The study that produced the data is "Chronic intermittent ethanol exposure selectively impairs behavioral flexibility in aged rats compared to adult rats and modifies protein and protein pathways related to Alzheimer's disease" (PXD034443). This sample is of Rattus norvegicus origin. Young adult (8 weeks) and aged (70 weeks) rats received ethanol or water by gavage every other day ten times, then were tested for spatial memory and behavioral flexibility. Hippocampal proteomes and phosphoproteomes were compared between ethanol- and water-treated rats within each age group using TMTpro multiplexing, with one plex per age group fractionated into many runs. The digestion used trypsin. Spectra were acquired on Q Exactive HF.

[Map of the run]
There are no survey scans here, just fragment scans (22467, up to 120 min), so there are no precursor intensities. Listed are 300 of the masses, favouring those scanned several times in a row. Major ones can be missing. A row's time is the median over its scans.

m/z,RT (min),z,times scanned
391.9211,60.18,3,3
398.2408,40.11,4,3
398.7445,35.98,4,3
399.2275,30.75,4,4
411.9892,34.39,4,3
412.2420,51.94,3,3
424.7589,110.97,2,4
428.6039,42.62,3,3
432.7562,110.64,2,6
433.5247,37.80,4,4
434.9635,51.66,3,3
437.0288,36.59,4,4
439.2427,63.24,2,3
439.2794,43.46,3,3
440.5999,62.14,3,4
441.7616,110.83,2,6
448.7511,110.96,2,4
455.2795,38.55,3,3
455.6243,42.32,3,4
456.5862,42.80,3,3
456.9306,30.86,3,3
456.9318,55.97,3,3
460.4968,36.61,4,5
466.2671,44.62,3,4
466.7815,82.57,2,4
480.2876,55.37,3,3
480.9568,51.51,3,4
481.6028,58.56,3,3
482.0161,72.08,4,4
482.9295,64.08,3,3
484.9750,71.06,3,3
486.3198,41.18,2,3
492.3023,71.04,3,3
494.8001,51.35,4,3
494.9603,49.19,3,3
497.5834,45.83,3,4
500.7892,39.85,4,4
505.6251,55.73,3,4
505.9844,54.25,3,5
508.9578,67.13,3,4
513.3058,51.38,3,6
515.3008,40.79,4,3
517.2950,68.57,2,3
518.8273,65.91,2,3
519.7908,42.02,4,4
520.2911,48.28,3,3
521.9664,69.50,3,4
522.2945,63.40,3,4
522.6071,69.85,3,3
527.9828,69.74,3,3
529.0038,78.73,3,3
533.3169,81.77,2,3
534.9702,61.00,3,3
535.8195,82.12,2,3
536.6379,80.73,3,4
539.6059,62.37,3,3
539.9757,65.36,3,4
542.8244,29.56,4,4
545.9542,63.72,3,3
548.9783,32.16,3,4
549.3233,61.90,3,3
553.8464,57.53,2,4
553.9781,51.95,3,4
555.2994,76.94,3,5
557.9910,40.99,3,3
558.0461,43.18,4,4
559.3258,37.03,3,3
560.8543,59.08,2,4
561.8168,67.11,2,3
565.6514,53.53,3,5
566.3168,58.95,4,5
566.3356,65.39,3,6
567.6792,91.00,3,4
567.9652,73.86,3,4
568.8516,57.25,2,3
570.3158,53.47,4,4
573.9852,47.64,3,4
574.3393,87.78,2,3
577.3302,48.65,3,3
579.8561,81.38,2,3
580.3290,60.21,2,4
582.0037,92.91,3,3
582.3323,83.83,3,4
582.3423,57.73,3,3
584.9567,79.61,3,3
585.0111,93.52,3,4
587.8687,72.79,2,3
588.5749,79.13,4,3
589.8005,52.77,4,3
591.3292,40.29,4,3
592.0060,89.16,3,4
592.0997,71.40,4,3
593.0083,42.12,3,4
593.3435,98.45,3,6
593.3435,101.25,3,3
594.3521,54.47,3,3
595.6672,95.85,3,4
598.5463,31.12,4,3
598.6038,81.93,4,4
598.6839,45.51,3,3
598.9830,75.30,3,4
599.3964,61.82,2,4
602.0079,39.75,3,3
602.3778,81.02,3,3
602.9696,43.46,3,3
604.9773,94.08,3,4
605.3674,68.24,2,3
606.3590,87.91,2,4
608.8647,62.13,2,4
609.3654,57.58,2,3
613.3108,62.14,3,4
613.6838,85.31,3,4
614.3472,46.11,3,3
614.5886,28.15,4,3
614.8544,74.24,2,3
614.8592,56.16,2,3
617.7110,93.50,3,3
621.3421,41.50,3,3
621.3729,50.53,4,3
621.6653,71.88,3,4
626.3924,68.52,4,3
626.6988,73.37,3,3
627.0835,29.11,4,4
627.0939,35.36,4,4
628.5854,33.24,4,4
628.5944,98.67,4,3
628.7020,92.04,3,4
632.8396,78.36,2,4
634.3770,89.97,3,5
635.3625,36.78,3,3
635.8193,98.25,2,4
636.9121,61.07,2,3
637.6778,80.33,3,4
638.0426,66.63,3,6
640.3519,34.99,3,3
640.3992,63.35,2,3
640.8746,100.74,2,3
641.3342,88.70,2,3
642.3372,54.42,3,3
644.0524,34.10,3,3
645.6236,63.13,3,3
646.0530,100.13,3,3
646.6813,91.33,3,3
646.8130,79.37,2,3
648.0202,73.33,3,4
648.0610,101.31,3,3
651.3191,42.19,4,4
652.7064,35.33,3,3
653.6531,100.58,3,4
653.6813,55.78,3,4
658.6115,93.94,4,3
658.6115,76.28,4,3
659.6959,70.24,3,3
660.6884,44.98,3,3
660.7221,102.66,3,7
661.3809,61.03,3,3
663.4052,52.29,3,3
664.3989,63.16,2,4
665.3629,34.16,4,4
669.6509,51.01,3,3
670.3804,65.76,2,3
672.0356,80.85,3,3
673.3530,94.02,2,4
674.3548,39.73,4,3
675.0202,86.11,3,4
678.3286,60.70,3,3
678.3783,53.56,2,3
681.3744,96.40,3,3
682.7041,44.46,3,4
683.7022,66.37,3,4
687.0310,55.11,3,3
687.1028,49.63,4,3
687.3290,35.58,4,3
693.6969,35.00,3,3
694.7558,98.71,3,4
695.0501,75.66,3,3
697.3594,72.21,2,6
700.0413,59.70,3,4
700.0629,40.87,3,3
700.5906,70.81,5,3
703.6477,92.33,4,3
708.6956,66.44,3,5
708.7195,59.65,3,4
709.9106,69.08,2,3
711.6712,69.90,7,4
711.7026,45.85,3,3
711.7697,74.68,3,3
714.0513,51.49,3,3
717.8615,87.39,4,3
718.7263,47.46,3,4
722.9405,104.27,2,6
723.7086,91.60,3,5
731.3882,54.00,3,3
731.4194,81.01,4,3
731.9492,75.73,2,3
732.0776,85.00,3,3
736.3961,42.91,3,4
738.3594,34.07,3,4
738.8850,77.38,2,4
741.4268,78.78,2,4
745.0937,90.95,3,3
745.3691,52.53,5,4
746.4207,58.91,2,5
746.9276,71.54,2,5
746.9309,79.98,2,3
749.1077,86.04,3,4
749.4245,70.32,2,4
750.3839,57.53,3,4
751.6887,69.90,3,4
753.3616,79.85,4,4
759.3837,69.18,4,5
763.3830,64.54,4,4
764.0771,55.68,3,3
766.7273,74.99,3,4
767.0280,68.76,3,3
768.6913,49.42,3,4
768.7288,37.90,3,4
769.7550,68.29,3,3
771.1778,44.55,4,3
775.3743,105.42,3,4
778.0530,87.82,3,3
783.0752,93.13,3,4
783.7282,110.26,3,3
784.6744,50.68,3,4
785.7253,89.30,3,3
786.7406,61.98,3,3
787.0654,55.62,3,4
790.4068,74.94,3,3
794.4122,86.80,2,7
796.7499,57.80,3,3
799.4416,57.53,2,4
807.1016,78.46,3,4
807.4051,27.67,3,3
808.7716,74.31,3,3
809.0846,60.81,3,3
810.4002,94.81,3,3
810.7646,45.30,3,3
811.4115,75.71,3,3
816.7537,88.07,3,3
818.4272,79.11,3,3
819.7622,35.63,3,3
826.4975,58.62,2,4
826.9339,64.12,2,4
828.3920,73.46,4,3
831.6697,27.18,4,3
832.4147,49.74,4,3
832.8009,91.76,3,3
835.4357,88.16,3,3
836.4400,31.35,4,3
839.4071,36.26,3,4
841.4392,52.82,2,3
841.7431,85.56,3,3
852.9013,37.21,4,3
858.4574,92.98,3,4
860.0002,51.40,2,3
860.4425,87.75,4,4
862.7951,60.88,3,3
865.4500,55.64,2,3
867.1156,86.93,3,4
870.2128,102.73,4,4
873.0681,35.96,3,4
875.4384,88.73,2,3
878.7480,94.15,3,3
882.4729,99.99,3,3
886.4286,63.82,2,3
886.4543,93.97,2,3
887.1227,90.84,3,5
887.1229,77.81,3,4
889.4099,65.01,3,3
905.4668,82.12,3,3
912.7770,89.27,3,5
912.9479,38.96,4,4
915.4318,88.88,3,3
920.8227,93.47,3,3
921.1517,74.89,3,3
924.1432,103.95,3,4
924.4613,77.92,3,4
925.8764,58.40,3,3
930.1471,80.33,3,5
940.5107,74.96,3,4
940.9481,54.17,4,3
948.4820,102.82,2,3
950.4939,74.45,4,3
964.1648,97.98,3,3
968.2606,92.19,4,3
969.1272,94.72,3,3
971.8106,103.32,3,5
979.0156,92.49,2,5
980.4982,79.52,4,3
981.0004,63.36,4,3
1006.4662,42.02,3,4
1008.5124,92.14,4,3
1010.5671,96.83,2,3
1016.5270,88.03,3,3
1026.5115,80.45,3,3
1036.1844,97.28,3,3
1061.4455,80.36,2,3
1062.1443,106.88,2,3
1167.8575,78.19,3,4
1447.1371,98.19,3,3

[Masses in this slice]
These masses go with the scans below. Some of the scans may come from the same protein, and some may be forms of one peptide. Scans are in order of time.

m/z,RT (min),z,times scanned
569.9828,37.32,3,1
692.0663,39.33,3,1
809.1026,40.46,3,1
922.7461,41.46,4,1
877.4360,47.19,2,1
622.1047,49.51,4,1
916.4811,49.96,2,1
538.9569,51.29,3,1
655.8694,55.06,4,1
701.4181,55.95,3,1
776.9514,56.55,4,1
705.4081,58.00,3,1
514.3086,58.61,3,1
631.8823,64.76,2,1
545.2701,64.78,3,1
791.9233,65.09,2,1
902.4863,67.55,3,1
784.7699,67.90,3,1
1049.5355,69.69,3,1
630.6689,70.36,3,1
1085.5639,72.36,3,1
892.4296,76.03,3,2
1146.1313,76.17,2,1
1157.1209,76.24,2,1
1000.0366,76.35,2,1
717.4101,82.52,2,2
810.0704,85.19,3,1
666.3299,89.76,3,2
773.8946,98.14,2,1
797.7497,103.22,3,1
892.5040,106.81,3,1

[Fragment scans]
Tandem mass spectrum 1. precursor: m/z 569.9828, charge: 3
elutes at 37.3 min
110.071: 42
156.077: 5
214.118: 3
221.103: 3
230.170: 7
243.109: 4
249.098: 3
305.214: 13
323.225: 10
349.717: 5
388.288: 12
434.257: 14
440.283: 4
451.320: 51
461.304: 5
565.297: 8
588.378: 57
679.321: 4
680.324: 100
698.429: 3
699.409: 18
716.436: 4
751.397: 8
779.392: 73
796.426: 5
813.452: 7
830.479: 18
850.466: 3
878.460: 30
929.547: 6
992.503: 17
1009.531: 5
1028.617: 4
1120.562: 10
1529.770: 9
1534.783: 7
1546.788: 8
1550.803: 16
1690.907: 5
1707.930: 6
Peak identities:
451.32  y1 +K(tmtpro)
588.38  y2 +H
716.44  y3 +Q
830.48  y4 +N
929.55  y5 +V
1028.62  y6 +V
434.26  b1 +(tmtpro)-E
565.30  b2 +M
680.32  b3 +D
779.39  b4 +V
878.46  b5 +V
992.50  b6 +N
1120.56  b7 +Q
698.43  y3-H2O
699.41  y3-NH3
813.45  y4-NH3
751.40  a4
850.47  a5
1707.93  prec
214.12  VN internal
243.11  NQ internal
110.07  imm H
305.21  intact tag
Peptide call: (tmtpro)-EMDVVNQHK(tmtpro), very strong
From: Stalled ribosome sensor GCN1 (Gcn1, F1LRI5)

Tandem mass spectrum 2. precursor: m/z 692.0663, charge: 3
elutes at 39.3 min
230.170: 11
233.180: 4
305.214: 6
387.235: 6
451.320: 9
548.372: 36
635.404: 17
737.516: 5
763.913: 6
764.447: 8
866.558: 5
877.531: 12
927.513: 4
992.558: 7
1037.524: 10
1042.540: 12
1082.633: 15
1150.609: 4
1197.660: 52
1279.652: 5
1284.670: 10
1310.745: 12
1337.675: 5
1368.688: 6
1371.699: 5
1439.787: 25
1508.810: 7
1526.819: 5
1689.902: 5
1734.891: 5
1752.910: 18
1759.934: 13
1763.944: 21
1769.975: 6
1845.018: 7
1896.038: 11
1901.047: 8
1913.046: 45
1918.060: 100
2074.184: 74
Peak identities:
451.32  y1 +K(tmtpro)
548.37  y2 +P
635.40  y3 +S
764.45  y4 +E
877.53  y5 +I
992.56  y6 +D
1337.68  y9 +ETD
737.52  b1 +(tmtpro)-K(tmtpro)
866.56  b2 +E
1082.63  b4 +TD
1197.66  b5 +D
1310.75  b6 +I
1439.79  b7 +E
1526.82  b8 +S
763.91  b8++
1508.81  b8-H2O
2074.18  prec
305.21  intact tag
Peptide call: (tmtpro)-K(tmtpro)ETDDIESPK(tmtpro), very strong
From: LIM and calponin homology domains 1 (Limch1, A0A8I6A611)

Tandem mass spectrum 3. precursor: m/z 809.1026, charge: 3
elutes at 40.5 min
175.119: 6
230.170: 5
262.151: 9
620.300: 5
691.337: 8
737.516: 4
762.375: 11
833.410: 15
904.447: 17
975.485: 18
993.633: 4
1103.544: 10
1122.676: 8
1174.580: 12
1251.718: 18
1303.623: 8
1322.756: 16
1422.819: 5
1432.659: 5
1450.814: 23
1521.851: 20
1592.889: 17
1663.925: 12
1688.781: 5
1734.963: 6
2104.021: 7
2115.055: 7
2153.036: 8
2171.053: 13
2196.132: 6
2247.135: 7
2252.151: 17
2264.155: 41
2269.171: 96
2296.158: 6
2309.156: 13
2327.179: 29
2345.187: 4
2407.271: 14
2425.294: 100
Peak identities:
175.12  y1 +R
262.15  y2 +S
620.30  y6
691.34  y7 +A
762.38  y8 +A
833.41  y9 +A
904.45  y10 +A
975.49  y11 +A
1103.54  y12 +Q
1174.58  y13 +A
1303.62  y14 +E
1432.66  y15 +E
1688.78  y17 +QQ
737.52  b1 +(tmtpro)-K(tmtpro)
993.63  b3 +QQ
1122.68  b4 +E
1251.72  b5 +E
1322.76  b6 +A
1450.81  b7 +Q
1521.85  b8 +A
1592.89  b9 +A
1663.93  b10 +A
1734.96  b11 +A
1422.82  a7
2425.29  prec
Peptide call: (tmtpro)-K(tmtpro)QQEEAQAAAAAASAESR, very strong
From: Sodium channel protein type 2 subunit alpha (Scn2a, P04775)

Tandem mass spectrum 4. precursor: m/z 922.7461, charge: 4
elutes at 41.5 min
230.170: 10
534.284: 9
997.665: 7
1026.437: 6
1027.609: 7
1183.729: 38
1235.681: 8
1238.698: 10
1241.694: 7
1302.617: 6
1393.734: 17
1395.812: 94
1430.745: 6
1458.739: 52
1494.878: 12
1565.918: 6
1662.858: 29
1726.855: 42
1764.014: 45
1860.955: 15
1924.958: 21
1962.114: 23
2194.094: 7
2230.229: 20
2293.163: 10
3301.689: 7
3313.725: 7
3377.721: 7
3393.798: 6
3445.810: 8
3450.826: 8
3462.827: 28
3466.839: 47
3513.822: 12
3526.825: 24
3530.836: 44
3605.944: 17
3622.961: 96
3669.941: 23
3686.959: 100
Peak identities:
997.67  y3 +NK(tmtpro)K(tmtpro)
1183.73  y5 +GE
1395.81  y7 +PD
1494.88  y8 +V
1565.92  y9 +A
1764.01  y11 +PT
1962.11  y13 +PT
2230.23  y16 +PGN
534.28  b3 +(tmtpro)-GGD
1026.44  b7
1458.74  b8 +K(tmtpro)
1726.86  b11 +PGN
1924.96  b13 +PT
2194.09  b16 +PTA
2293.16  b17 +V
1662.86  b11-CH4SO
1860.96  b13-CH4SO
1430.75  a8
Peptide call: (tmtpro)-GGDM(ox)SEEK(tmtpro)PGNPTPTAVPDGENK(tmtpro)K(tmtpro), strong
From: Thioredoxin-related transmembrane protein 2 (Tmx2, Q5XIK2)

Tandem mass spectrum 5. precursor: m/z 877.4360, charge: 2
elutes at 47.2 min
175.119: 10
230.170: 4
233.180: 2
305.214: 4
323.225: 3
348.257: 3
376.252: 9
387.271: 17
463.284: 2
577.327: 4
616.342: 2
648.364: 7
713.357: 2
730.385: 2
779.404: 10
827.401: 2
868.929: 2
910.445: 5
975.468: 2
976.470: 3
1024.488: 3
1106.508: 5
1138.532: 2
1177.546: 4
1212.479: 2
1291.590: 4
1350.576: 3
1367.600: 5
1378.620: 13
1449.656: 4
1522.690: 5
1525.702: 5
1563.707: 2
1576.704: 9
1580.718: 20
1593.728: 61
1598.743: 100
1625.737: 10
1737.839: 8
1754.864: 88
Peak identities:
175.12  y1 +R
387.27  y3 +LV
616.34  y5 +ND
730.39  y6 +N
975.47  y8 +MN
1106.51  y9 +M
1177.55  y10 +A
1291.59  y11 +N
1378.62  y12 +S
376.25  b1 +(tmtpro)-A
463.28  b2 +S
577.33  b3 +N
648.36  b4 +A
779.40  b5 +M
910.45  b6 +M
1024.49  b7 +N
1138.53  b8 +N
1367.60  b10 +ND
713.36  y6-NH3
827.40  y7-NH3
1350.58  b10-NH3
348.26  a1
868.93  prec-NH3++
305.21  intact tag
Peptide call: (tmtpro)-ASNAMMNNNDLVR, very strong
From: Tropomodulin-1 (Tmod1, P70567)

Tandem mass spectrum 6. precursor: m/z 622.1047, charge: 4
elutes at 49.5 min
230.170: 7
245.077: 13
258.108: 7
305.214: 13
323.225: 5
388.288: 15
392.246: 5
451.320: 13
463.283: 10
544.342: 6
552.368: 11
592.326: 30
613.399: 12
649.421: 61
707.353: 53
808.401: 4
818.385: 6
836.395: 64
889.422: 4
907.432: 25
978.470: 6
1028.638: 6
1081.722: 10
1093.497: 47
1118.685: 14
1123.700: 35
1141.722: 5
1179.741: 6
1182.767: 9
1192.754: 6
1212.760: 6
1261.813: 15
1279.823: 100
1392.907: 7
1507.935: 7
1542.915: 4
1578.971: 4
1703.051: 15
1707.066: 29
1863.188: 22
Peak identities:
451.32  y1 +K(tmtpro)
552.37  y2 +T
649.42  y3 +P
1081.72  y4 +K(tmtpro)
1182.77  y5 +T
1279.82  y6 +P
1392.91  y7 +L
1507.94  y8 +D
1578.97  y9 +A
392.25  b1 +(tmtpro)-S
463.28  b2 +A
592.33  b3 +E
707.35  b4 +D
836.40  b5 +E
907.43  b6 +A
978.47  b7 +A
1093.50  b8 +D
1261.81  y6-H2O
818.39  b5-H2O
889.42  b6-H2O
808.40  a5
245.08  ED internal
258.11  AAD internal
305.21  intact tag
Peptide call: (tmtpro)-SAEDEAADLPTK(tmtpro)PTK(tmtpro), very strong
From: PEST proteolytic signal-containing nuclear protein (Pcnp, A6IQQ1)

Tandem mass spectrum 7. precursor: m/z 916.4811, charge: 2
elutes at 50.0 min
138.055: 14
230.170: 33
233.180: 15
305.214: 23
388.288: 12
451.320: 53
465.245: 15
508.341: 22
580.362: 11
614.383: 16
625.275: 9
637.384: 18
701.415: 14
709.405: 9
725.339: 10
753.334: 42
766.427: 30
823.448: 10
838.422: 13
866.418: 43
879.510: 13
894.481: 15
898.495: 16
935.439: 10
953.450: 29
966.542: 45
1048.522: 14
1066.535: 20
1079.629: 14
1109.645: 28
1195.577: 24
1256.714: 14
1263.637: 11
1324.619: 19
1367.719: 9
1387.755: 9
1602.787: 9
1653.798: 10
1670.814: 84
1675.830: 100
Peak identities:
451.32  y1 +K(tmtpro)
508.34  y2 +G
637.38  y3 +E
766.43  y4 +E
879.51  y5 +I
966.54  y6 +S
1079.63  y7 +I
1367.72  y9 +C(cam)Q
465.25  b1 +(tmtpro)-C(cam)
625.28  b2 +C(cam)
753.33  b3 +Q
866.42  b4 +I
953.45  b5 +S
1066.54  b6 +I
1195.58  b7 +E
1324.62  b8 +E
935.44  b5-H2O
1048.52  b6-H2O
725.34  a3
838.42  a4
305.21  intact tag
Peptide call: (tmtpro)-C(cam)C(cam)QISIEEGK(tmtpro), very strong
From: Sodium channel protein type 2 subunit alpha (Scn2a, P04775)

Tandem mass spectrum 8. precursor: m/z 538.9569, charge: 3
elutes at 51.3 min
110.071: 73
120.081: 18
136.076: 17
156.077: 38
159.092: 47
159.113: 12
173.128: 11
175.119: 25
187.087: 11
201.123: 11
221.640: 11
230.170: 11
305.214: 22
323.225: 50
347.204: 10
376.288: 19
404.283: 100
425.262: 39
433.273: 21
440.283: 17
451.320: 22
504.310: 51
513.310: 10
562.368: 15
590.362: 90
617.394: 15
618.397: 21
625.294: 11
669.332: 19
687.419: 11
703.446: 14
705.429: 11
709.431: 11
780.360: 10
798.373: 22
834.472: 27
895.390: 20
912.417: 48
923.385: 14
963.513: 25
Peak identities:
175.12  y1 +R
425.26  y3 +HL
669.33  y5 +ED
798.37  y6 +E
912.42  y7 +N
404.28  b1 +(tmtpro)-V
590.36  b2 +W
703.45  b3 +I
780.36  y6-H2O
895.39  y7-NH3
376.29  a1
562.37  a2
110.07  imm H
159.09  imm W
305.21  intact tag
Peptide call: (tmtpro)-VWINEEDHLR, very strong
From: Creatine kinase B-type (Ckb, P07335)

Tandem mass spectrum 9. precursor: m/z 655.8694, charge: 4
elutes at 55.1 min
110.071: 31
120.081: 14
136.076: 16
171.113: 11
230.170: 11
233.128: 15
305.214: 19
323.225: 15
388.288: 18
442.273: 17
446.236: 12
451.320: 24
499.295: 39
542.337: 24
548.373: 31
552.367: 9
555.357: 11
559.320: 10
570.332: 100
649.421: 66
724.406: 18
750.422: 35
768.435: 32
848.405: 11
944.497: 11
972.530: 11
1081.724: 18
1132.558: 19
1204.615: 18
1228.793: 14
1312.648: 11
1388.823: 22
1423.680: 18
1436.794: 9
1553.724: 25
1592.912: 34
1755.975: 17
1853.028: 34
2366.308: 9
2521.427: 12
Peak identities:
451.32  y1 +K(tmtpro)
552.37  y2 +T
649.42  y3 +P
1081.72  y4 +K(tmtpro)
1228.79  y5 +F
1388.82  y6 +C(cam)
1592.91  y8 +GF
1755.98  y9 +Y
1853.03  y10 +P
442.27  b1 +(tmtpro)-H
499.30  b2 +G
570.33  b3 +A
768.44  b5 +PT
750.42  b5-H2O
542.34  a3
110.07  imm H
120.08  imm F
136.08  imm Y
305.21  intact tag
Peptide call: (tmtpro)-HGAPTPYGFC(cam)FK(tmtpro)PTK(tmtpro), very strong
From: Growth factor receptor-bound protein 14 (Grb14, O88900)

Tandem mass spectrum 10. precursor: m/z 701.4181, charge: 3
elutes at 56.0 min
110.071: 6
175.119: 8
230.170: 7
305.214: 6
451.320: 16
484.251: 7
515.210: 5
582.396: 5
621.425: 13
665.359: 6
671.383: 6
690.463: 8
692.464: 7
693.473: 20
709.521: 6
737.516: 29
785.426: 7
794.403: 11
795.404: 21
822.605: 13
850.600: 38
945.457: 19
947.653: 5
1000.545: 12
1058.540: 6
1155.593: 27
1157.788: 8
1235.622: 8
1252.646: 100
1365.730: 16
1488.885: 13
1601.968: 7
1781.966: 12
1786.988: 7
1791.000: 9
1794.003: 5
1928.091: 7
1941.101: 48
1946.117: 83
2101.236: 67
Peak identities:
175.12  y1 +R
671.38  y6
785.43  y7 +N
945.46  y8 +C(cam)
1058.54  y9 +I
1155.59  y10 +P
1252.65  y11 +P
1365.73  y12 +L
737.52  b1 +(tmtpro)-K(tmtpro)
850.60  b2 +L
947.65  b3 +P
1157.79  b5 +PI
1488.89  b8 +C(cam)NG
1601.97  b9 +L
484.25  y4-NH3
1235.62  y11-NH3
709.52  a1
822.61  a2
305.21  intact tag
Peptide call: (tmtpro)-K(tmtpro)LPPIC(cam)NGLPTQR, very strong
From: Thioredoxin-related transmembrane protein 2 (Tmx2, Q5XIK2)

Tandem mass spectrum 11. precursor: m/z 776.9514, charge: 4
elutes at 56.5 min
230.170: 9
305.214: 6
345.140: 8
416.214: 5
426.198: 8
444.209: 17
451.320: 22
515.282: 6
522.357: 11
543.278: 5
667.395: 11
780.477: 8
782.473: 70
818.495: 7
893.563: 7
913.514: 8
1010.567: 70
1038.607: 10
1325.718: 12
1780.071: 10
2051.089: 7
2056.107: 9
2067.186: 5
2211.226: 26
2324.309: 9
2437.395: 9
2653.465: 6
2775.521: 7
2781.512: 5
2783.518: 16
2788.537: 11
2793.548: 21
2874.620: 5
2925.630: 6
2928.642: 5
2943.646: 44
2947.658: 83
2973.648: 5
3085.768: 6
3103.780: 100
Peak identities:
451.32  y1 +K(tmtpro)
667.40  y3 +TD
780.48  y4 +I
893.56  y5 +I
1780.07  y10
2067.19  y13 +EGT
1038.61  b4
1325.72  b7 +EGT
305.21  intact tag
Peptide call: (tmtpro)-GK(tmtpro)EDEGTPIK(tmtpro)EDIITDK(tmtpro), strong
From: Sodium channel protein type 2 subunit alpha (Scn2a, P04775)

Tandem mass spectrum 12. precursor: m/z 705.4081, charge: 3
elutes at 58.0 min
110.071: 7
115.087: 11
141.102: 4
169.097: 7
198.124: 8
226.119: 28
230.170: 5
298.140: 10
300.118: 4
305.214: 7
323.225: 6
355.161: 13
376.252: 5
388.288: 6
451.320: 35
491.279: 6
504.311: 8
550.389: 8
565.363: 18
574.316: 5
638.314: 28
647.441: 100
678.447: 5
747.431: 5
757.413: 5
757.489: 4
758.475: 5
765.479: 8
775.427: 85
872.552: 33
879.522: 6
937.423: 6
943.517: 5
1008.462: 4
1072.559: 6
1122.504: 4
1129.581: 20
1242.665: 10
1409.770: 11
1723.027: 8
Peak identities:
451.32  y1 +K(tmtpro)
550.39  y2 +V
647.44  y3 +P
872.55  y5 +PQ
376.25  b1 +(tmtpro)-A
504.31  b2 +Q
775.43  b5 +AEA
943.52  b7 +PA
1072.56  b8 +E
1129.58  b9 +G
1242.67  b10 +L
757.49  y4-H2O
758.48  y4-NH3
757.41  b5-H2O
747.43  a5
141.10  AP-CO internal
169.10  AP internal
198.12  PQ-CO internal
226.12  PQ internal
298.14  EAP internal
355.16  PAEG internal
305.21  intact tag
Peptide call: (tmtpro)-AQAEAPAEGLPQPVK(tmtpro), very strong
From: Nucleolar protein 6 (Nol6, A0A0G2QC27)

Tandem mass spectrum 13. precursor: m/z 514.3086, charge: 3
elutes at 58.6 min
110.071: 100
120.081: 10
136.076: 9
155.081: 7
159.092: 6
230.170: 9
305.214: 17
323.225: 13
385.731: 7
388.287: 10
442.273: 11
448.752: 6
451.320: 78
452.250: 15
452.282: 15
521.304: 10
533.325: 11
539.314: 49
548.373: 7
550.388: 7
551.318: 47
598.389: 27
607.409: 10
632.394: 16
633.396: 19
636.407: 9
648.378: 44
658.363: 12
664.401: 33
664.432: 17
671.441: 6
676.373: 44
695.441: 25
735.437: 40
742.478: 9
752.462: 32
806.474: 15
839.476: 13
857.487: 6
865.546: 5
Peak identities:
451.32  y1 +K(tmtpro)
598.39  y2 +F
695.44  y3 +P
752.46  y4 +G
865.55  y5 +L
452.28  b1 +(tmtpro)-F
539.31  b2 +S
676.37  b3 +H
735.44  y4-NH3
521.30  b2-H2O
658.36  b3-H2O
648.38  a3
155.08  GP internal
110.07  imm H
120.08  imm F
305.21  intact tag
Peptide call: (tmtpro)-FSHLGPFK(tmtpro), very strong
From: Cadherin 18 (Cdh18, F1M702)

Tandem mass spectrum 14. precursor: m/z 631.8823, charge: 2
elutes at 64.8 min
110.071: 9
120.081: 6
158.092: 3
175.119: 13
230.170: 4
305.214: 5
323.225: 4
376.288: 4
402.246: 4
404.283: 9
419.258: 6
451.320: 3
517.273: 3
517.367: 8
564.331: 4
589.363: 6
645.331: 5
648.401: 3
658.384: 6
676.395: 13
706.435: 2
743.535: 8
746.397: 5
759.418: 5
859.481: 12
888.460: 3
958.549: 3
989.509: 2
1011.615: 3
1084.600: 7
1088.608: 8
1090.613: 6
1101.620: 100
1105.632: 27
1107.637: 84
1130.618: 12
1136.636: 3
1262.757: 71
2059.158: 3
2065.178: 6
Peak identities:
175.12  y1 +R
746.40  y6
859.48  y7 +L
404.28  b1 +(tmtpro)-V
517.37  b2 +L
743.54  b4 +LL
158.09  y1-NH3
376.29  a1
1262.76  prec
305.21  intact tag
Peptide call: (tmtpro)-VLLLC(cam)NAR, strong
From: 85/88 kDa calcium-independent phospholipase A2 (Pla2g6, P97570)

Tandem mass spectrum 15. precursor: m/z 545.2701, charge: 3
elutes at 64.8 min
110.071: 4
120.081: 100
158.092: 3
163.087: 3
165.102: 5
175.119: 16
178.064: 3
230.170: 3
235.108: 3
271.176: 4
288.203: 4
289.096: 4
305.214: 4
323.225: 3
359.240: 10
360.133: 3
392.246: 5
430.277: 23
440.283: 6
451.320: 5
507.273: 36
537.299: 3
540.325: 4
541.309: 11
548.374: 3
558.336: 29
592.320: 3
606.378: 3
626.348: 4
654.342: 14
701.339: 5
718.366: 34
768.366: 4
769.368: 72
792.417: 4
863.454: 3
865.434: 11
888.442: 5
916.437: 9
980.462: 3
Peak identities:
175.12  y1 +R
288.20  y2 +I
359.24  y3 +A
430.28  y4 +A
558.34  y5 +Q
718.37  y6 +C(cam)
865.43  y7 +F
980.46  y8 +D
392.25  b1 +(tmtpro)-S
507.27  b2 +D
654.34  b3 +F
769.37  b4 +D
916.44  b5 +F
158.09  y1-NH3
271.18  y2-NH3
541.31  y5-NH3
701.34  y6-NH3
626.35  a3
888.44  a5
289.10  C(cam)Q internal
360.13  C(cam)QA internal
120.08  imm F
305.21  intact tag
Peptide call: (tmtpro)-SDFDFC(cam)QAAIR, very strong
From: Threonine synthase-like 1 (Thnsl1, E9PTK4)

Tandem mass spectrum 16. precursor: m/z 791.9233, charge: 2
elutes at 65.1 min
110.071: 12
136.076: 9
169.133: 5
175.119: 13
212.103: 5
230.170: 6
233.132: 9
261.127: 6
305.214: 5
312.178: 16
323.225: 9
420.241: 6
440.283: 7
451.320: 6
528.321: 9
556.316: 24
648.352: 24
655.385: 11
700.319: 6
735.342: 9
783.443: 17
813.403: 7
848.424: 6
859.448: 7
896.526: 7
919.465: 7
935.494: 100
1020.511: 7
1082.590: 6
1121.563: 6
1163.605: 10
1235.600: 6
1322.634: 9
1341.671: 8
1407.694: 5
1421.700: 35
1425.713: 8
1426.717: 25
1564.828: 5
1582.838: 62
Peak identities:
175.12  y1 +R
935.49  y8
1163.61  y10 +LD
420.24  b1 +(tmtpro)-D
648.35  b3 +LD
859.45  b5 +PN
1582.84  prec
136.08  imm Y
305.21  intact tag
Peptide call: (tmtpro)-DLDPNYVLSSR, very strong
From: Creatine kinase B-type (Ckb, P07335) (or a close relative)

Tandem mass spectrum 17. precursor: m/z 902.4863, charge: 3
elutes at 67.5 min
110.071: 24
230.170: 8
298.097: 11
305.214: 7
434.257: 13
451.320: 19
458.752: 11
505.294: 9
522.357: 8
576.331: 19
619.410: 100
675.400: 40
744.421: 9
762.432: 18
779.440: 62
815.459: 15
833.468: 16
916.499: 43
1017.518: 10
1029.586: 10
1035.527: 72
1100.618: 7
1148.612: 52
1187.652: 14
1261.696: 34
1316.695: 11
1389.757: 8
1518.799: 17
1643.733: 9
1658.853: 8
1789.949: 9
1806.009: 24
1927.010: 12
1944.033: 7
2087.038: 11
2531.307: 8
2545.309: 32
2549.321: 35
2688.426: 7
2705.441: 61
Peak identities:
451.32  y1 +K(tmtpro)
522.36  y2 +A
619.41  y3 +P
779.44  y4 +C(cam)
916.50  y5 +H
458.75  y5++
1029.59  y6 +I
1100.62  y7 +A
1187.65  y8 +S
1316.70  y9 +E
1944.03  y15
434.26  b1 +(tmtpro)-E
505.29  b2 +A
576.33  b3 +A
675.40  b4 +V
762.43  b5 +S
833.47  b6 +A
1035.53  b8 +SD
1148.61  b9 +I
1261.70  b10 +L
1389.76  b11 +Q
1518.80  b12 +E
1789.95  b15 +SAI
1927.01  b16 +H
2087.04  b17 +C(cam)
744.42  b5-H2O
815.46  b6-H2O
1017.52  b8-H2O
1658.85  b14-H2O
2705.44  prec
298.10  HC(cam) internal
110.07  imm H
305.21  intact tag
Peptide call: (tmtpro)-EAAVSASDILQESAIHC(cam)PAK(tmtpro), very strong
From: Protein CUSTOS (Custos, Q5I034)

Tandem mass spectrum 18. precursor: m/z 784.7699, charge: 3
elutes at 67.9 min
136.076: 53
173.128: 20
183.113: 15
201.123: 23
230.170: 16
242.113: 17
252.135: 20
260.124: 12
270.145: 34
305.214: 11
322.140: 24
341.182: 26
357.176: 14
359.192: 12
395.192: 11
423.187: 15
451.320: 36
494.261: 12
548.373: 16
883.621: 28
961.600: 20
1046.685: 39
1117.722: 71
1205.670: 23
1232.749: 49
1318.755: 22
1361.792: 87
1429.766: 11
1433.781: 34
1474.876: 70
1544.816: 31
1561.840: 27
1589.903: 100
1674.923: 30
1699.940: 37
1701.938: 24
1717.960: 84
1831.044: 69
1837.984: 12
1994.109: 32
Peak identities:
451.32  y1 +K(tmtpro)
883.62  y2 +K(tmtpro)
1046.69  y3 +Y
1117.72  y4 +A
1232.75  y5 +D
1361.79  y6 +E
1474.88  y7 +I
1589.90  y8 +D
1717.96  y9 +Q
1831.04  y10 +L
1994.11  y11 +Y
201.12  b2 +VT
359.19  b4 +SA
1699.94  y9-H2O
183.11  b2-H2O
270.15  b3-H2O
341.18  b4-H2O
173.13  a2
242.11  TSA-H2O internal
260.12  TSA internal
322.14  SAY internal
357.18  LQD internal
423.19  TSAY internal
136.08  imm Y
305.21  intact tag
Peptide call: VTSAYLQDIEDAYK(tmtpro)K(tmtpro), very strong
From: NADH dehydrogenase [ubiquinone] 1 alpha subcomplex subunit 10, mitochondrial (Ndufa10, Q561S0)

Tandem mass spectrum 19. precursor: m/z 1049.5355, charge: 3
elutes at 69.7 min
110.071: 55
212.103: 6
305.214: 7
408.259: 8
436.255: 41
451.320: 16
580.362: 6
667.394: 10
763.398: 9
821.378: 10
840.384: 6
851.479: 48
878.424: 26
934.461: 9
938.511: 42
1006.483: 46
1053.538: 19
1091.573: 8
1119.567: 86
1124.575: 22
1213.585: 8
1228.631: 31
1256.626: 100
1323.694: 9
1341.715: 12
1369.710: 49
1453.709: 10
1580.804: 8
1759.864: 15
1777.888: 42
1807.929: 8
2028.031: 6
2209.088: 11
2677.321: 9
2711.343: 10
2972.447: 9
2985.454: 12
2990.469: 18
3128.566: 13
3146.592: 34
Peak identities:
451.32  y1 +K(tmtpro)
580.36  y2 +E
667.39  y3 +S
851.48  y5 +PS
938.51  y6 +S
1053.54  y7 +D
1124.58  y8 +A
1453.71  y11 +NSQ
1777.89  y14 +PNL
2028.03  y16 +HL
2711.34  y22
436.26  b1 +(tmtpro)-M
763.40  b4 +PET
878.42  b5 +D
1006.48  b6 +Q
1119.57  b7 +L
1256.63  b8 +H
1369.71  b9 +L
1580.80  b11 +PN
1807.93  b13 +LN
2209.09  b17
1759.86  y14-H2O
408.26  a1
1091.57  a7
1228.63  a8
1341.72  a9
3146.59  prec
212.10  PN internal
110.07  imm H
305.21  intact tag
Peptide call: (tmtpro)-MPETDQLHLPNLNSQADSPSSEK(tmtpro), very strong
From: LIM and calponin homology domains 1 (Limch1, A0A8I6A611)

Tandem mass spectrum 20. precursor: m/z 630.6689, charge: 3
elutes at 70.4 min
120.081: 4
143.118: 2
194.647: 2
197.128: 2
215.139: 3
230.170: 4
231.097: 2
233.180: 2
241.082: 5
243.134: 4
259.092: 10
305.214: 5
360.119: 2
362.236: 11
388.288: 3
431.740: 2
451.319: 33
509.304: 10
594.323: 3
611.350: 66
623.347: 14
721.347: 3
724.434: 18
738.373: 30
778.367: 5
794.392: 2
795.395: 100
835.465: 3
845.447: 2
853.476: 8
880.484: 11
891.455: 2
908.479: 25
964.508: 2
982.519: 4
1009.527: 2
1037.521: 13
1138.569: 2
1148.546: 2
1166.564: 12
Peak identities:
451.32  y1 +K(tmtpro)
611.35  y2 +C(cam)
724.43  y3 +L
853.48  y4 +E
982.52  y5 +E
362.24  b1 +(tmtpro)-G
509.30  b2 +F
623.35  b3 +N
738.37  b4 +D
795.40  b5 +G
908.48  b6 +L
1037.52  b7 +E
1166.56  b8 +E
594.32  y2-NH3
835.47  y4-H2O
964.51  y5-H2O
721.35  b4-NH3
778.37  b5-NH3
891.46  b6-NH3
1148.55  b8-H2O
880.48  a6
1009.53  a7
1138.57  a8
215.14  LE-CO internal
231.10  EE-CO internal
241.08  EE-H2O internal
243.13  LE internal
259.09  EE internal
120.08  imm F
305.21  intact tag
Peptide call: (tmtpro)-GFNDGLEELC(cam)K(tmtpro), very strong
From: Exocyst complex component 7 (Exoc7, O54922)

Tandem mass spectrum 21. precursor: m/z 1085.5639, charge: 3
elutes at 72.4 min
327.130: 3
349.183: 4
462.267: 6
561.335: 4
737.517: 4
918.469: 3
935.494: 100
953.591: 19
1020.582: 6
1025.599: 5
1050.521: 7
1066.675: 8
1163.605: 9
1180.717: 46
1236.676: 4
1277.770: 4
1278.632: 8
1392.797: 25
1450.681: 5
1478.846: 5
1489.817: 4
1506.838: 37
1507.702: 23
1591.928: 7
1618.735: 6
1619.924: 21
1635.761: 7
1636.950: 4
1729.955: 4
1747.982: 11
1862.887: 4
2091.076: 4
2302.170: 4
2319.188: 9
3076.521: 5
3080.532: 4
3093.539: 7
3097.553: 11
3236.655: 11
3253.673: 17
Peak identities:
349.18  y3 +SSR
462.27  y4 +L
561.34  y5 +V
935.49  y8 +PNY
1050.52  y9 +D
1163.61  y10 +L
1278.63  y11 +D
1450.68  y13 +GD
1507.70  y14 +G
1635.76  y15 +Q
1862.89  y17 +NL
737.52  b1 +(tmtpro)-K(tmtpro)
953.59  b3 +TD
1066.68  b4 +L
1180.72  b5 +N
1277.77  b6 +P
1392.80  b7 +D
1506.84  b8 +N
1619.92  b9 +L
1747.98  b10 +Q
918.47  y8-NH3
1618.74  y15-NH3
1489.82  b8-NH3
2302.17  b16-H2O
1478.85  a8
1591.93  a9
327.13  NPD internal
Peptide call: (tmtpro)-K(tmtpro)TDLNPDNLQGGDDLDPNYVLSSR, very strong
From: Creatine kinase B-type (Ckb, P07335)

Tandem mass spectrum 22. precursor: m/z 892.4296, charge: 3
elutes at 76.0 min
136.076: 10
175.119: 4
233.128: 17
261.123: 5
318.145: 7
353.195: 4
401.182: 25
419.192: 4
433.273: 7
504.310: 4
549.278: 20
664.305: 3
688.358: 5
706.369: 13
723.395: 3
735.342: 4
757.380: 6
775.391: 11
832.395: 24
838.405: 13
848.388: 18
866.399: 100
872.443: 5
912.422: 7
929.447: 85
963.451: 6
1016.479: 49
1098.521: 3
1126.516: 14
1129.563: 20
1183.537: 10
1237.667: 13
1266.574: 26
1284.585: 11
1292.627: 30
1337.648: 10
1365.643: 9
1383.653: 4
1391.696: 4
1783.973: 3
Peak identities:
175.12  y1 +R
549.28  y4 +TSW
664.31  y5 +D
735.34  y6 +A
832.40  y7 +P
929.45  y8 +P
1016.48  y9 +S
1129.56  y10 +L
1292.63  y11 +Y
1391.70  y12 +V
775.39  y14++ +GT
433.27  b1 +(tmtpro)-Q
504.31  b2 +A
706.37  b4 +DS
866.40  b5 +C(cam)
963.45  b6 +P
1126.52  b7 +Y
1183.54  b8 +G
1284.59  b9 +T
1383.65  b10 +V
912.42  y8-NH3
688.36  b4-H2O
848.39  b5-H2O
1266.57  b9-H2O
1365.64  b10-H2O
838.41  a5
1098.52  a7
233.13  PY-CO internal
261.12  PY internal
318.15  PYG internal
419.19  PYGT internal
136.08  imm Y
Peptide call: (tmtpro)-QADSC(cam)PYGTVYLSPPADTSWR, very strong
From: CREB-regulated transcription coactivator 1 (Crtc1, Q157S1)

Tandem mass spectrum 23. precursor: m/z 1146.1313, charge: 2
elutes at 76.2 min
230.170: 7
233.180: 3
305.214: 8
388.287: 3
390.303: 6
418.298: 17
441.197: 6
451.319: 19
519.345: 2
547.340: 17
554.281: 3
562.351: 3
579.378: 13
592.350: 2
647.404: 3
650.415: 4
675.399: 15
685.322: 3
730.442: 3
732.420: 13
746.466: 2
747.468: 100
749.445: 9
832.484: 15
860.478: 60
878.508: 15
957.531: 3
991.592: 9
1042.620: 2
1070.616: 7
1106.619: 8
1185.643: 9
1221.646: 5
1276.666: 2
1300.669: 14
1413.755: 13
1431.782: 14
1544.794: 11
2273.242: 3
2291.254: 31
Peak identities:
451.32  y1 +K(tmtpro)
579.38  y2 +Q
650.42  y3 +A
747.47  y4 +P
878.51  y5 +M
991.59  y6 +L
1106.62  y7 +D
1221.65  y8 +D
1431.78  y10 +PI
418.30  b1 +(tmtpro)-L
547.34  b2 +E
675.40  b3 +Q
732.42  b4 +G
860.48  b5 +Q
957.53  b6 +P
1070.62  b7 +I
1185.64  b8 +D
1300.67  b9 +D
1413.76  b10 +L
1544.79  b11 +M
562.35  y2-NH3
730.44  y4-NH3
390.30  a1
519.35  a2
647.40  a3
832.48  a5
1042.62  a7
2291.25  prec
441.20  PIDD internal
554.28  PIDDL internal
685.32  PIDDLM internal
305.21  intact tag
Peptide call: (tmtpro)-LEQGQPIDDLMPAQK(tmtpro), very strong
From: Creatine kinase B-type (Ckb, P07335)

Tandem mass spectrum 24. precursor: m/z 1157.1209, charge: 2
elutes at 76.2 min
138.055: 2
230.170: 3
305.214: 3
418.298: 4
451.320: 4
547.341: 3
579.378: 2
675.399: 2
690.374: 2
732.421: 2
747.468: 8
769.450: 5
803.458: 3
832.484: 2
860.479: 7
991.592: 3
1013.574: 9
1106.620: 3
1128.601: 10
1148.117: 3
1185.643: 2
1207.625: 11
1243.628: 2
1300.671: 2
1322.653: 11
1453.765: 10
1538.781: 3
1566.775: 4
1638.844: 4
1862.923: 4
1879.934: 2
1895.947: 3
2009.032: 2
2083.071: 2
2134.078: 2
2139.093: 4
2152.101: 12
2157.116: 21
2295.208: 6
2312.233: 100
Relative to scan 23, this peptide measures about 21.98 Da heavier. The peaks in common include scan 23's b3, b4, b5, y1, y2, y4, y6 and y7. Shifted by that mass: that scan's b8 to 1207.63, b9 to 1322.65, b11 to 1566.78, y8 to 1243.63, y10 to 1453.77.
Peak identities:
451.32  y1 +K(tmtpro)
579.38  y2 +Q
747.47  y4 +PA
991.59  y6 +LM
1106.62  y7 +D
1243.63  y8 +D(na)
1453.77  y10 +PI
1638.84  y12 +GQ
1895.95  y14 +EQ
418.30  b1 +(tmtpro)-L
547.34  b2 +E
675.40  b3 +Q
732.42  b4 +G
860.48  b5 +Q
1207.63  b8 +PID(na)
1322.65  b9 +D
1566.78  b11 +LM
1862.92  b14 +PAQ
832.48  a5
1538.78  a11
1148.12  prec-H2O++
305.21  intact tag
Peptide call: (tmtpro)-LEQGQPIDDLMPAQK(tmtpro) with a sodium ion in place of a proton (+21.982 Da) (unlocalised), strong
From: Creatine kinase B-type (Ckb, P07335)

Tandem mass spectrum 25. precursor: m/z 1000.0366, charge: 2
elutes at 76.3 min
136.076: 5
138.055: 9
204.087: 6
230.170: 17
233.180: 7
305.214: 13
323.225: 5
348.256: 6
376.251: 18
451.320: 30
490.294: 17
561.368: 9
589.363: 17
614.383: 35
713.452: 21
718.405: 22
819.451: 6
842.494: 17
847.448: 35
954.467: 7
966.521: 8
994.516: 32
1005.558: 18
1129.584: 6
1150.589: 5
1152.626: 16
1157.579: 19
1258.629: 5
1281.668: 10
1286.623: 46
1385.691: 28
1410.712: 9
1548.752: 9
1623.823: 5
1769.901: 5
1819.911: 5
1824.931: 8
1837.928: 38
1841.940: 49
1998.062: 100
Peak identities:
451.32  y1 +K(tmtpro)
614.38  y2 +Y
713.45  y3 +V
842.49  y4 +E
1005.56  y5 +Y
1152.63  y6 +F
1281.67  y7 +E
1410.71  y8 +E
1623.82  y10 +NV
376.25  b1 +(tmtpro)-A
490.29  b2 +N
589.36  b3 +V
718.41  b4 +E
847.45  b5 +E
994.52  b6 +F
1157.58  b7 +Y
1286.62  b8 +E
1385.69  b9 +V
1548.75  b10 +Y
348.26  a1
561.37  a3
819.45  a5
966.52  a6
1129.58  a7
1258.63  a8
136.08  imm Y
305.21  intact tag
Peptide call: (tmtpro)-ANVEEFYEVYK(tmtpro), very strong
From: Nucleoside diphosphate kinase homolog 7 (Nme7, Q9QXL7)

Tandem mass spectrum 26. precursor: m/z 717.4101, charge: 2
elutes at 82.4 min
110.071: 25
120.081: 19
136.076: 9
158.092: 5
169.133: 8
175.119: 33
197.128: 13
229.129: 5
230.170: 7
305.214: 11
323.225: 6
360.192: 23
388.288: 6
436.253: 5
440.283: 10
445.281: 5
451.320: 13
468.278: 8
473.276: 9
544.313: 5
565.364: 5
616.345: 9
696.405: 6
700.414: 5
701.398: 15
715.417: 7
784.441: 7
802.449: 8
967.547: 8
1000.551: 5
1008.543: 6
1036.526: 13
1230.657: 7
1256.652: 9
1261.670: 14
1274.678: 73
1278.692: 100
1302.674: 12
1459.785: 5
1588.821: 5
Peak identities:
175.12  y1 +R
468.28  b1 +(tmtpro)-Y
158.09  y1-NH3
616.35  y5-NH3
802.45  y7-NH3
696.41  b3-H2O
440.28  a1
120.08  imm F
136.08  imm Y
305.21  intact tag
Peptide call: (tmtpro)-YFVSPTLFR, strong
From: Sodium channel protein type 2 subunit alpha (Scn2a, P04775) (or a close relative)

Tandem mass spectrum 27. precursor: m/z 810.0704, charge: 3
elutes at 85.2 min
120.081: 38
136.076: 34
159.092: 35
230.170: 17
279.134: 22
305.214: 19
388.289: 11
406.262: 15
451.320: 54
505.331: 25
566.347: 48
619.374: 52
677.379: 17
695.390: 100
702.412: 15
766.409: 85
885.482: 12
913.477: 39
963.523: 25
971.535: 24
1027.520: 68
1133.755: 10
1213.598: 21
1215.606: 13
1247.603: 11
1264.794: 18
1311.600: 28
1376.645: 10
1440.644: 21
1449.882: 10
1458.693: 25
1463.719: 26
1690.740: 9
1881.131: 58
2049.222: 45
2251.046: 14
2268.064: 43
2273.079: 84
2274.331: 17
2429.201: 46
Peak identities:
451.32  y1 +K(tmtpro)
566.35  y2 +D
695.39  y3 +E
971.54  y5 +YI
1215.61  y7 +DE
406.26  b1 +(tmtpro)-T
505.33  b2 +V
619.37  b3 +N
766.41  b4 +M(ox)
913.48  b5 +F
1027.52  b6 +N
1213.60  b7 +W
677.38  y3-H2O
702.41  b4-CH4SO
963.52  b6-CH4SO
1311.60  b8-NH3
1440.64  b9-NH3
885.48  a5
120.08  imm F
136.08  imm Y
159.09  imm W
305.21  intact tag
Peptide call: (tmtpro)-TVNM(ox)FNWDEYIEDK(tmtpro), very strong
From: Sodium channel protein type 2 subunit alpha (Scn2a, P04775)

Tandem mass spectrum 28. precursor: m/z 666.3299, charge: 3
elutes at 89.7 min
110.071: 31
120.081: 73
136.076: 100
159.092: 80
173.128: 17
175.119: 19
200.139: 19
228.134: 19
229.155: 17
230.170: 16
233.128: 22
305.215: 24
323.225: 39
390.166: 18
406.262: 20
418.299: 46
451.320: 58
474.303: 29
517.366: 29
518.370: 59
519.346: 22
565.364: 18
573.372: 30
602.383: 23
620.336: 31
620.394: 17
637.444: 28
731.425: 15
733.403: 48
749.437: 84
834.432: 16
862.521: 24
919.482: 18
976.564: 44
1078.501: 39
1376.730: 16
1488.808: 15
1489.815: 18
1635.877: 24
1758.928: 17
Peak identities:
175.12  y1 +R
474.30  y4 +SVL
573.37  y5 +V
733.40  y6 +C(cam)
919.48  y7 +W
620.34  b2 +(tmtpro)-WE
834.43  b4 +VD
1078.50  b6 +ED
159.09  imm W
305.22  intact tag
Peptide call: (tmtpro)-WEVDEDWC(cam)VSVLR, very strong
From: Phosphatidylserine lipase ABHD16A (Abhd16a, Q6MG55)

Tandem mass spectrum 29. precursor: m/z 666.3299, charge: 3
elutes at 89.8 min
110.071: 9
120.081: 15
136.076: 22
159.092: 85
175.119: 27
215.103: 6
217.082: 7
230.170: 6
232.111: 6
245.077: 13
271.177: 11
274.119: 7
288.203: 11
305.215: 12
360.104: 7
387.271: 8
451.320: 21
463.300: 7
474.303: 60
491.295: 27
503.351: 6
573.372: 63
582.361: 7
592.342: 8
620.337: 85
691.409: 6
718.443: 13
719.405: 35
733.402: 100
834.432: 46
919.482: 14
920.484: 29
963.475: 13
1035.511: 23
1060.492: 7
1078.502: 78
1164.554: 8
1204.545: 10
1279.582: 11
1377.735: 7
The same precursor as scan 28 and at about the same time. The peaks in common include scan 28's b2, b4, b6, y1, y4, y5, y6 and y7.
Peak identities:
175.12  y1 +R
288.20  y2 +L
387.27  y3 +V
474.30  y4 +S
573.37  y5 +V
733.40  y6 +C(cam)
919.48  y7 +W
491.30  b1 +(tmtpro)-W
620.34  b2 +E
719.41  b3 +V
834.43  b4 +D
963.48  b5 +E
1078.50  b6 +D
271.18  y2-NH3
1060.49  b6-H2O
463.30  a1
592.34  a2
691.41  a3
215.10  VD internal
217.08  DE-CO internal
245.08  DE internal
360.10  DED internal
159.09  imm W
305.22  intact tag
Peptide call: (tmtpro)-WEVDEDWC(cam)VSVLR, very strong
From: Phosphatidylserine lipase ABHD16A (Abhd16a, Q6MG55)

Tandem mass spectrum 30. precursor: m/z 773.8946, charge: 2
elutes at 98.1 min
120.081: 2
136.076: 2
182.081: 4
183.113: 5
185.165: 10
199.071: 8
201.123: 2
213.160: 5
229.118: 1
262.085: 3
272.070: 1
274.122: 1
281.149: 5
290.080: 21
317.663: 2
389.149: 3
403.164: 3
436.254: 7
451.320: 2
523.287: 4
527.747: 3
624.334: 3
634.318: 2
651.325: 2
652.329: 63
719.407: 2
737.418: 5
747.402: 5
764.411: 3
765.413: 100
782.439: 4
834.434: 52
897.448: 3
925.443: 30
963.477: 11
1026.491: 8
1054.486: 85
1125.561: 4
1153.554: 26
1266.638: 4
Peak identities:
182.08  y1 +Y
281.15  y2 +V
436.25  b1 +(tmtpro)-M
523.29  b2 +S
652.33  b3 +E
765.41  b4 +I
925.44  b5 +C(cam)
1054.49  b6 +E
1153.55  b7 +V
1266.64  b8 +L
634.32  b3-H2O
747.40  b4-H2O
624.33  a3
737.42  a4
897.45  a5
1026.49  a6
1125.56  a7
185.17  VL-CO internal
201.12  EV-CO internal
213.16  VL internal
229.12  EV internal
262.09  C(cam)E-CO internal
272.07  C(cam)E-H2O internal
274.12  IC(cam) internal
290.08  C(cam)E internal
389.15  C(cam)EV internal
403.16  EIC(cam) internal
136.08  imm Y
Peptide call: (tmtpro)-MSEIC(cam)EVLVY, very strong
From: NADH dehydrogenase [ubiquinone] 1 alpha subcomplex subunit 10, mitochondrial (Ndufa10, Q561S0)

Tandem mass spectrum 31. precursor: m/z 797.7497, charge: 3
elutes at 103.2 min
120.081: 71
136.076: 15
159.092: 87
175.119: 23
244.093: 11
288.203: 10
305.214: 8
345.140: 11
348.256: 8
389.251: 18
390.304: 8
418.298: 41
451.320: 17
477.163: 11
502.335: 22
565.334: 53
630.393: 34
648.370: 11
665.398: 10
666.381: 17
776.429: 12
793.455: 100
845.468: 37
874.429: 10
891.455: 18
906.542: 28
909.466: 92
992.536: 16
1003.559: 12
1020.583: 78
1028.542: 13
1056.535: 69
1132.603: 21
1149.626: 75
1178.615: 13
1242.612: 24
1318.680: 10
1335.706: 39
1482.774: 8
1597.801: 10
Peak identities:
175.12  y1 +R
288.20  y2 +L
389.25  y3 +T
502.34  y4 +L
630.39  y5 +Q
793.46  y6 +Y
906.54  y7 +L
1020.58  y8 +N
1149.63  y9 +E
1335.71  y10 +W
1482.77  y11 +F
1597.80  y12 +D
418.30  b1 +(tmtpro)-L
565.33  b2 +M(ox)
666.38  b3 +T
909.47  b5 +QD
1056.54  b6 +F
1242.61  b7 +W
1003.56  y8-NH3
1132.60  y9-NH3
1318.68  y10-NH3
648.37  b3-H2O
776.43  b4-H2O
845.47  b5-CH4SO
891.46  b5-H2O
992.54  b6-CH4SO
1178.62  b7-CH4SO
390.30  a1
1028.54  a6
244.09  QD internal
345.14  TQD internal
120.08  imm F
136.08  imm Y
159.09  imm W
305.21  intact tag
Peptide call: (tmtpro)-LM(ox)TQDFWENLYQLTLR, very strong
From: Sodium channel protein type 2 subunit alpha (Scn2a, P04775) (or a close relative)

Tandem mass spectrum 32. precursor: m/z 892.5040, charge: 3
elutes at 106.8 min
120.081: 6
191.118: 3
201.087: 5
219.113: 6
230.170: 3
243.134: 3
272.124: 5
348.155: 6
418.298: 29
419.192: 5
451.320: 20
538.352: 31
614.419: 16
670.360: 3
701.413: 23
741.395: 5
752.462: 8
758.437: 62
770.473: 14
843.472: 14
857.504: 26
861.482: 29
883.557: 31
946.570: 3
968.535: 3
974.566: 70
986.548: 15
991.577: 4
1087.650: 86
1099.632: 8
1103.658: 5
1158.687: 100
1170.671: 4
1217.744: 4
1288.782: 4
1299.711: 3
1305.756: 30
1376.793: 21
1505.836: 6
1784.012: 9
Peak identities:
451.32  y1 +K(tmtpro)
538.35  y2 +S
701.41  y3 +Y
758.44  y4 +G
857.50  y5 +V
986.55  y6 +E
1099.63  y7 +L
1170.67  y8 +A
1299.71  y9 +E
418.30  b1 +(tmtpro)-I
614.42  b3 +PV
861.48  b5 +SC(cam)
974.57  b6 +L
1087.65  b7 +I
1158.69  b8 +A
1305.76  b9 +F
1376.79  b10 +A
1505.84  b11 +E
968.54  y6-H2O
843.47  b5-H2O
946.57  a6
191.12  AF-CO internal
201.09  AE internal
219.11  AF internal
243.13  LE internal
272.12  AEA internal
348.16  FAE internal
419.19  AFAE internal
670.36  PVSC(cam)LI internal
120.08  imm F
Peptide call: (tmtpro)-IPVSC(cam)LIAFAEALEVGYSK(tmtpro), very strong
From: Phosphodiesterase (Pde1a, A0A8I5Y792)

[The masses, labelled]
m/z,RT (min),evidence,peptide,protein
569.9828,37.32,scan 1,(tmtpro)-EMDVVNQHK(tmtpro),Gcn1
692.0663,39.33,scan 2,(tmtpro)-K(tmtpro)ETDDIESPK(tmtpro),Limch1
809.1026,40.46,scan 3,(tmtpro)-K(tmtpro)QQEEAQAAAAAASAESR,Scn2a
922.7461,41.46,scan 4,(tmtpro)-GGDM(ox)SEEK(tmtpro)PGNPTPTAVPDGENK(tmtpro)K(tmtpro),Tmx2
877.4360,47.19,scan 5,(tmtpro)-ASNAMMNNNDLVR,Tmod1
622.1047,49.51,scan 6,(tmtpro)-SAEDEAADLPTK(tmtpro)PTK(tmtpro),Pcnp
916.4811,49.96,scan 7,(tmtpro)-C(cam)C(cam)QISIEEGK(tmtpro),Scn2a
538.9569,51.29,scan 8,(tmtpro)-VWINEEDHLR,Ckb
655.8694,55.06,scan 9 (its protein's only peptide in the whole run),(tmtpro)-HGAPTPYGFC(cam)FK(tmtpro)PTK(tmtpro),Grb14 (rests on one peptide)
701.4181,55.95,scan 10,(tmtpro)-K(tmtpro)LPPIC(cam)NGLPTQR,Tmx2
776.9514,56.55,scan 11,(tmtpro)-GK(tmtpro)EDEGTPIK(tmtpro)EDIITDK(tmtpro),Scn2a
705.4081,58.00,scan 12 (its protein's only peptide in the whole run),(tmtpro)-AQAEAPAEGLPQPVK(tmtpro),Nol6 (rests on one peptide)
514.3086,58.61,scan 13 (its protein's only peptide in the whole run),(tmtpro)-FSHLGPFK(tmtpro),Cdh18 (rests on one peptide)
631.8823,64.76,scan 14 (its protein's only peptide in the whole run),(tmtpro)-VLLLC(cam)NAR,Pla2g6 (rests on one peptide)
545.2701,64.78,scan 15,(tmtpro)-SDFDFC(cam)QAAIR,Thnsl1
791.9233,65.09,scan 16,(tmtpro)-DLDPNYVLSSR,Ckb (or a close relative)
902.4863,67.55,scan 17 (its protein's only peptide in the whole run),(tmtpro)-EAAVSASDILQESAIHC(cam)PAK(tmtpro),Custos (rests on one peptide)
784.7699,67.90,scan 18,VTSAYLQDIEDAYK(tmtpro)K(tmtpro),Ndufa10
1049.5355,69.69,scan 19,(tmtpro)-MPETDQLHLPNLNSQADSPSSEK(tmtpro),Limch1
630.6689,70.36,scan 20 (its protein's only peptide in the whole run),(tmtpro)-GFNDGLEELC(cam)K(tmtpro),Exoc7 (rests on one peptide)
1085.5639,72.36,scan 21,(tmtpro)-K(tmtpro)TDLNPDNLQGGDDLDPNYVLSSR,Ckb
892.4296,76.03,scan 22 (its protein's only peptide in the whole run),(tmtpro)-QADSC(cam)PYGTVYLSPPADTSWR,Crtc1 (rests on one peptide)
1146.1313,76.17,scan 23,(tmtpro)-LEQGQPIDDLMPAQK(tmtpro),Ckb
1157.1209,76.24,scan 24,"(tmtpro)-LEQGQPIDDLMPAQK(tmtpro) and a sodium ion in place of a proton (+21.982 Da), position not fixed by the fragments",Ckb
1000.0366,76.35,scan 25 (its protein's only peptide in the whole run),(tmtpro)-ANVEEFYEVYK(tmtpro),Nme7 (rests on one peptide)
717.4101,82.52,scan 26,(tmtpro)-YFVSPTLFR,Scn2a (or a close relative)
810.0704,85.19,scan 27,(tmtpro)-TVNM(ox)FNWDEYIEDK(tmtpro),Scn2a
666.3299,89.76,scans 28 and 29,(tmtpro)-WEVDEDWC(cam)VSVLR,Abhd16a
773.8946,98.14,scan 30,(tmtpro)-MSEIC(cam)EVLVY,Ndufa10
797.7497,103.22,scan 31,(tmtpro)-LM(ox)TQDFWENLYQLTLR,Scn2a (or a close relative)
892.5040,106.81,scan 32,(tmtpro)-IPVSC(cam)LIAFAEALEVGYSK(tmtpro),Pde1a

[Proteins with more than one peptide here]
- Scans 2 and 19: 2 peptides of LIM and calponin homology domains 1 (Limch1, A0A8I6A611). These scans cover residues 162-171 and 1185-1207 of its 1538 residues.
- Scans 3, 7, 11, 26, 27 and 31: 6 peptides of Sodium channel protein type 2 subunit alpha (Scn2a, P04775). These scans cover residues 310-323, 380-395, 455-472, 1181-1190, 1618-1626 and 1937-1953 of its 2005 residues. 2 of the peptides could also come from a close relative.
- Scans 4 and 10: 2 peptides of Thioredoxin-related transmembrane protein 2 (Tmx2, Q5XIK2). These scans cover residues 41-53 and 270-293 of its 295 residues.
- Scans 8, 16, 21, 23 and 24: 4 peptides of Creatine kinase B-type (Ckb, P07335). These scans cover residues 107-130, 227-236 and 367-381 of its 381 residues. 1 of the peptides could also come from a close relative.
- Scans 18 and 30: 2 peptides of NADH dehydrogenase [ubiquinone] 1 alpha subcomplex subunit 10, mitochondrial (Ndufa10, Q561S0). These scans cover residues 229-243 and 249-258 of its 355 residues.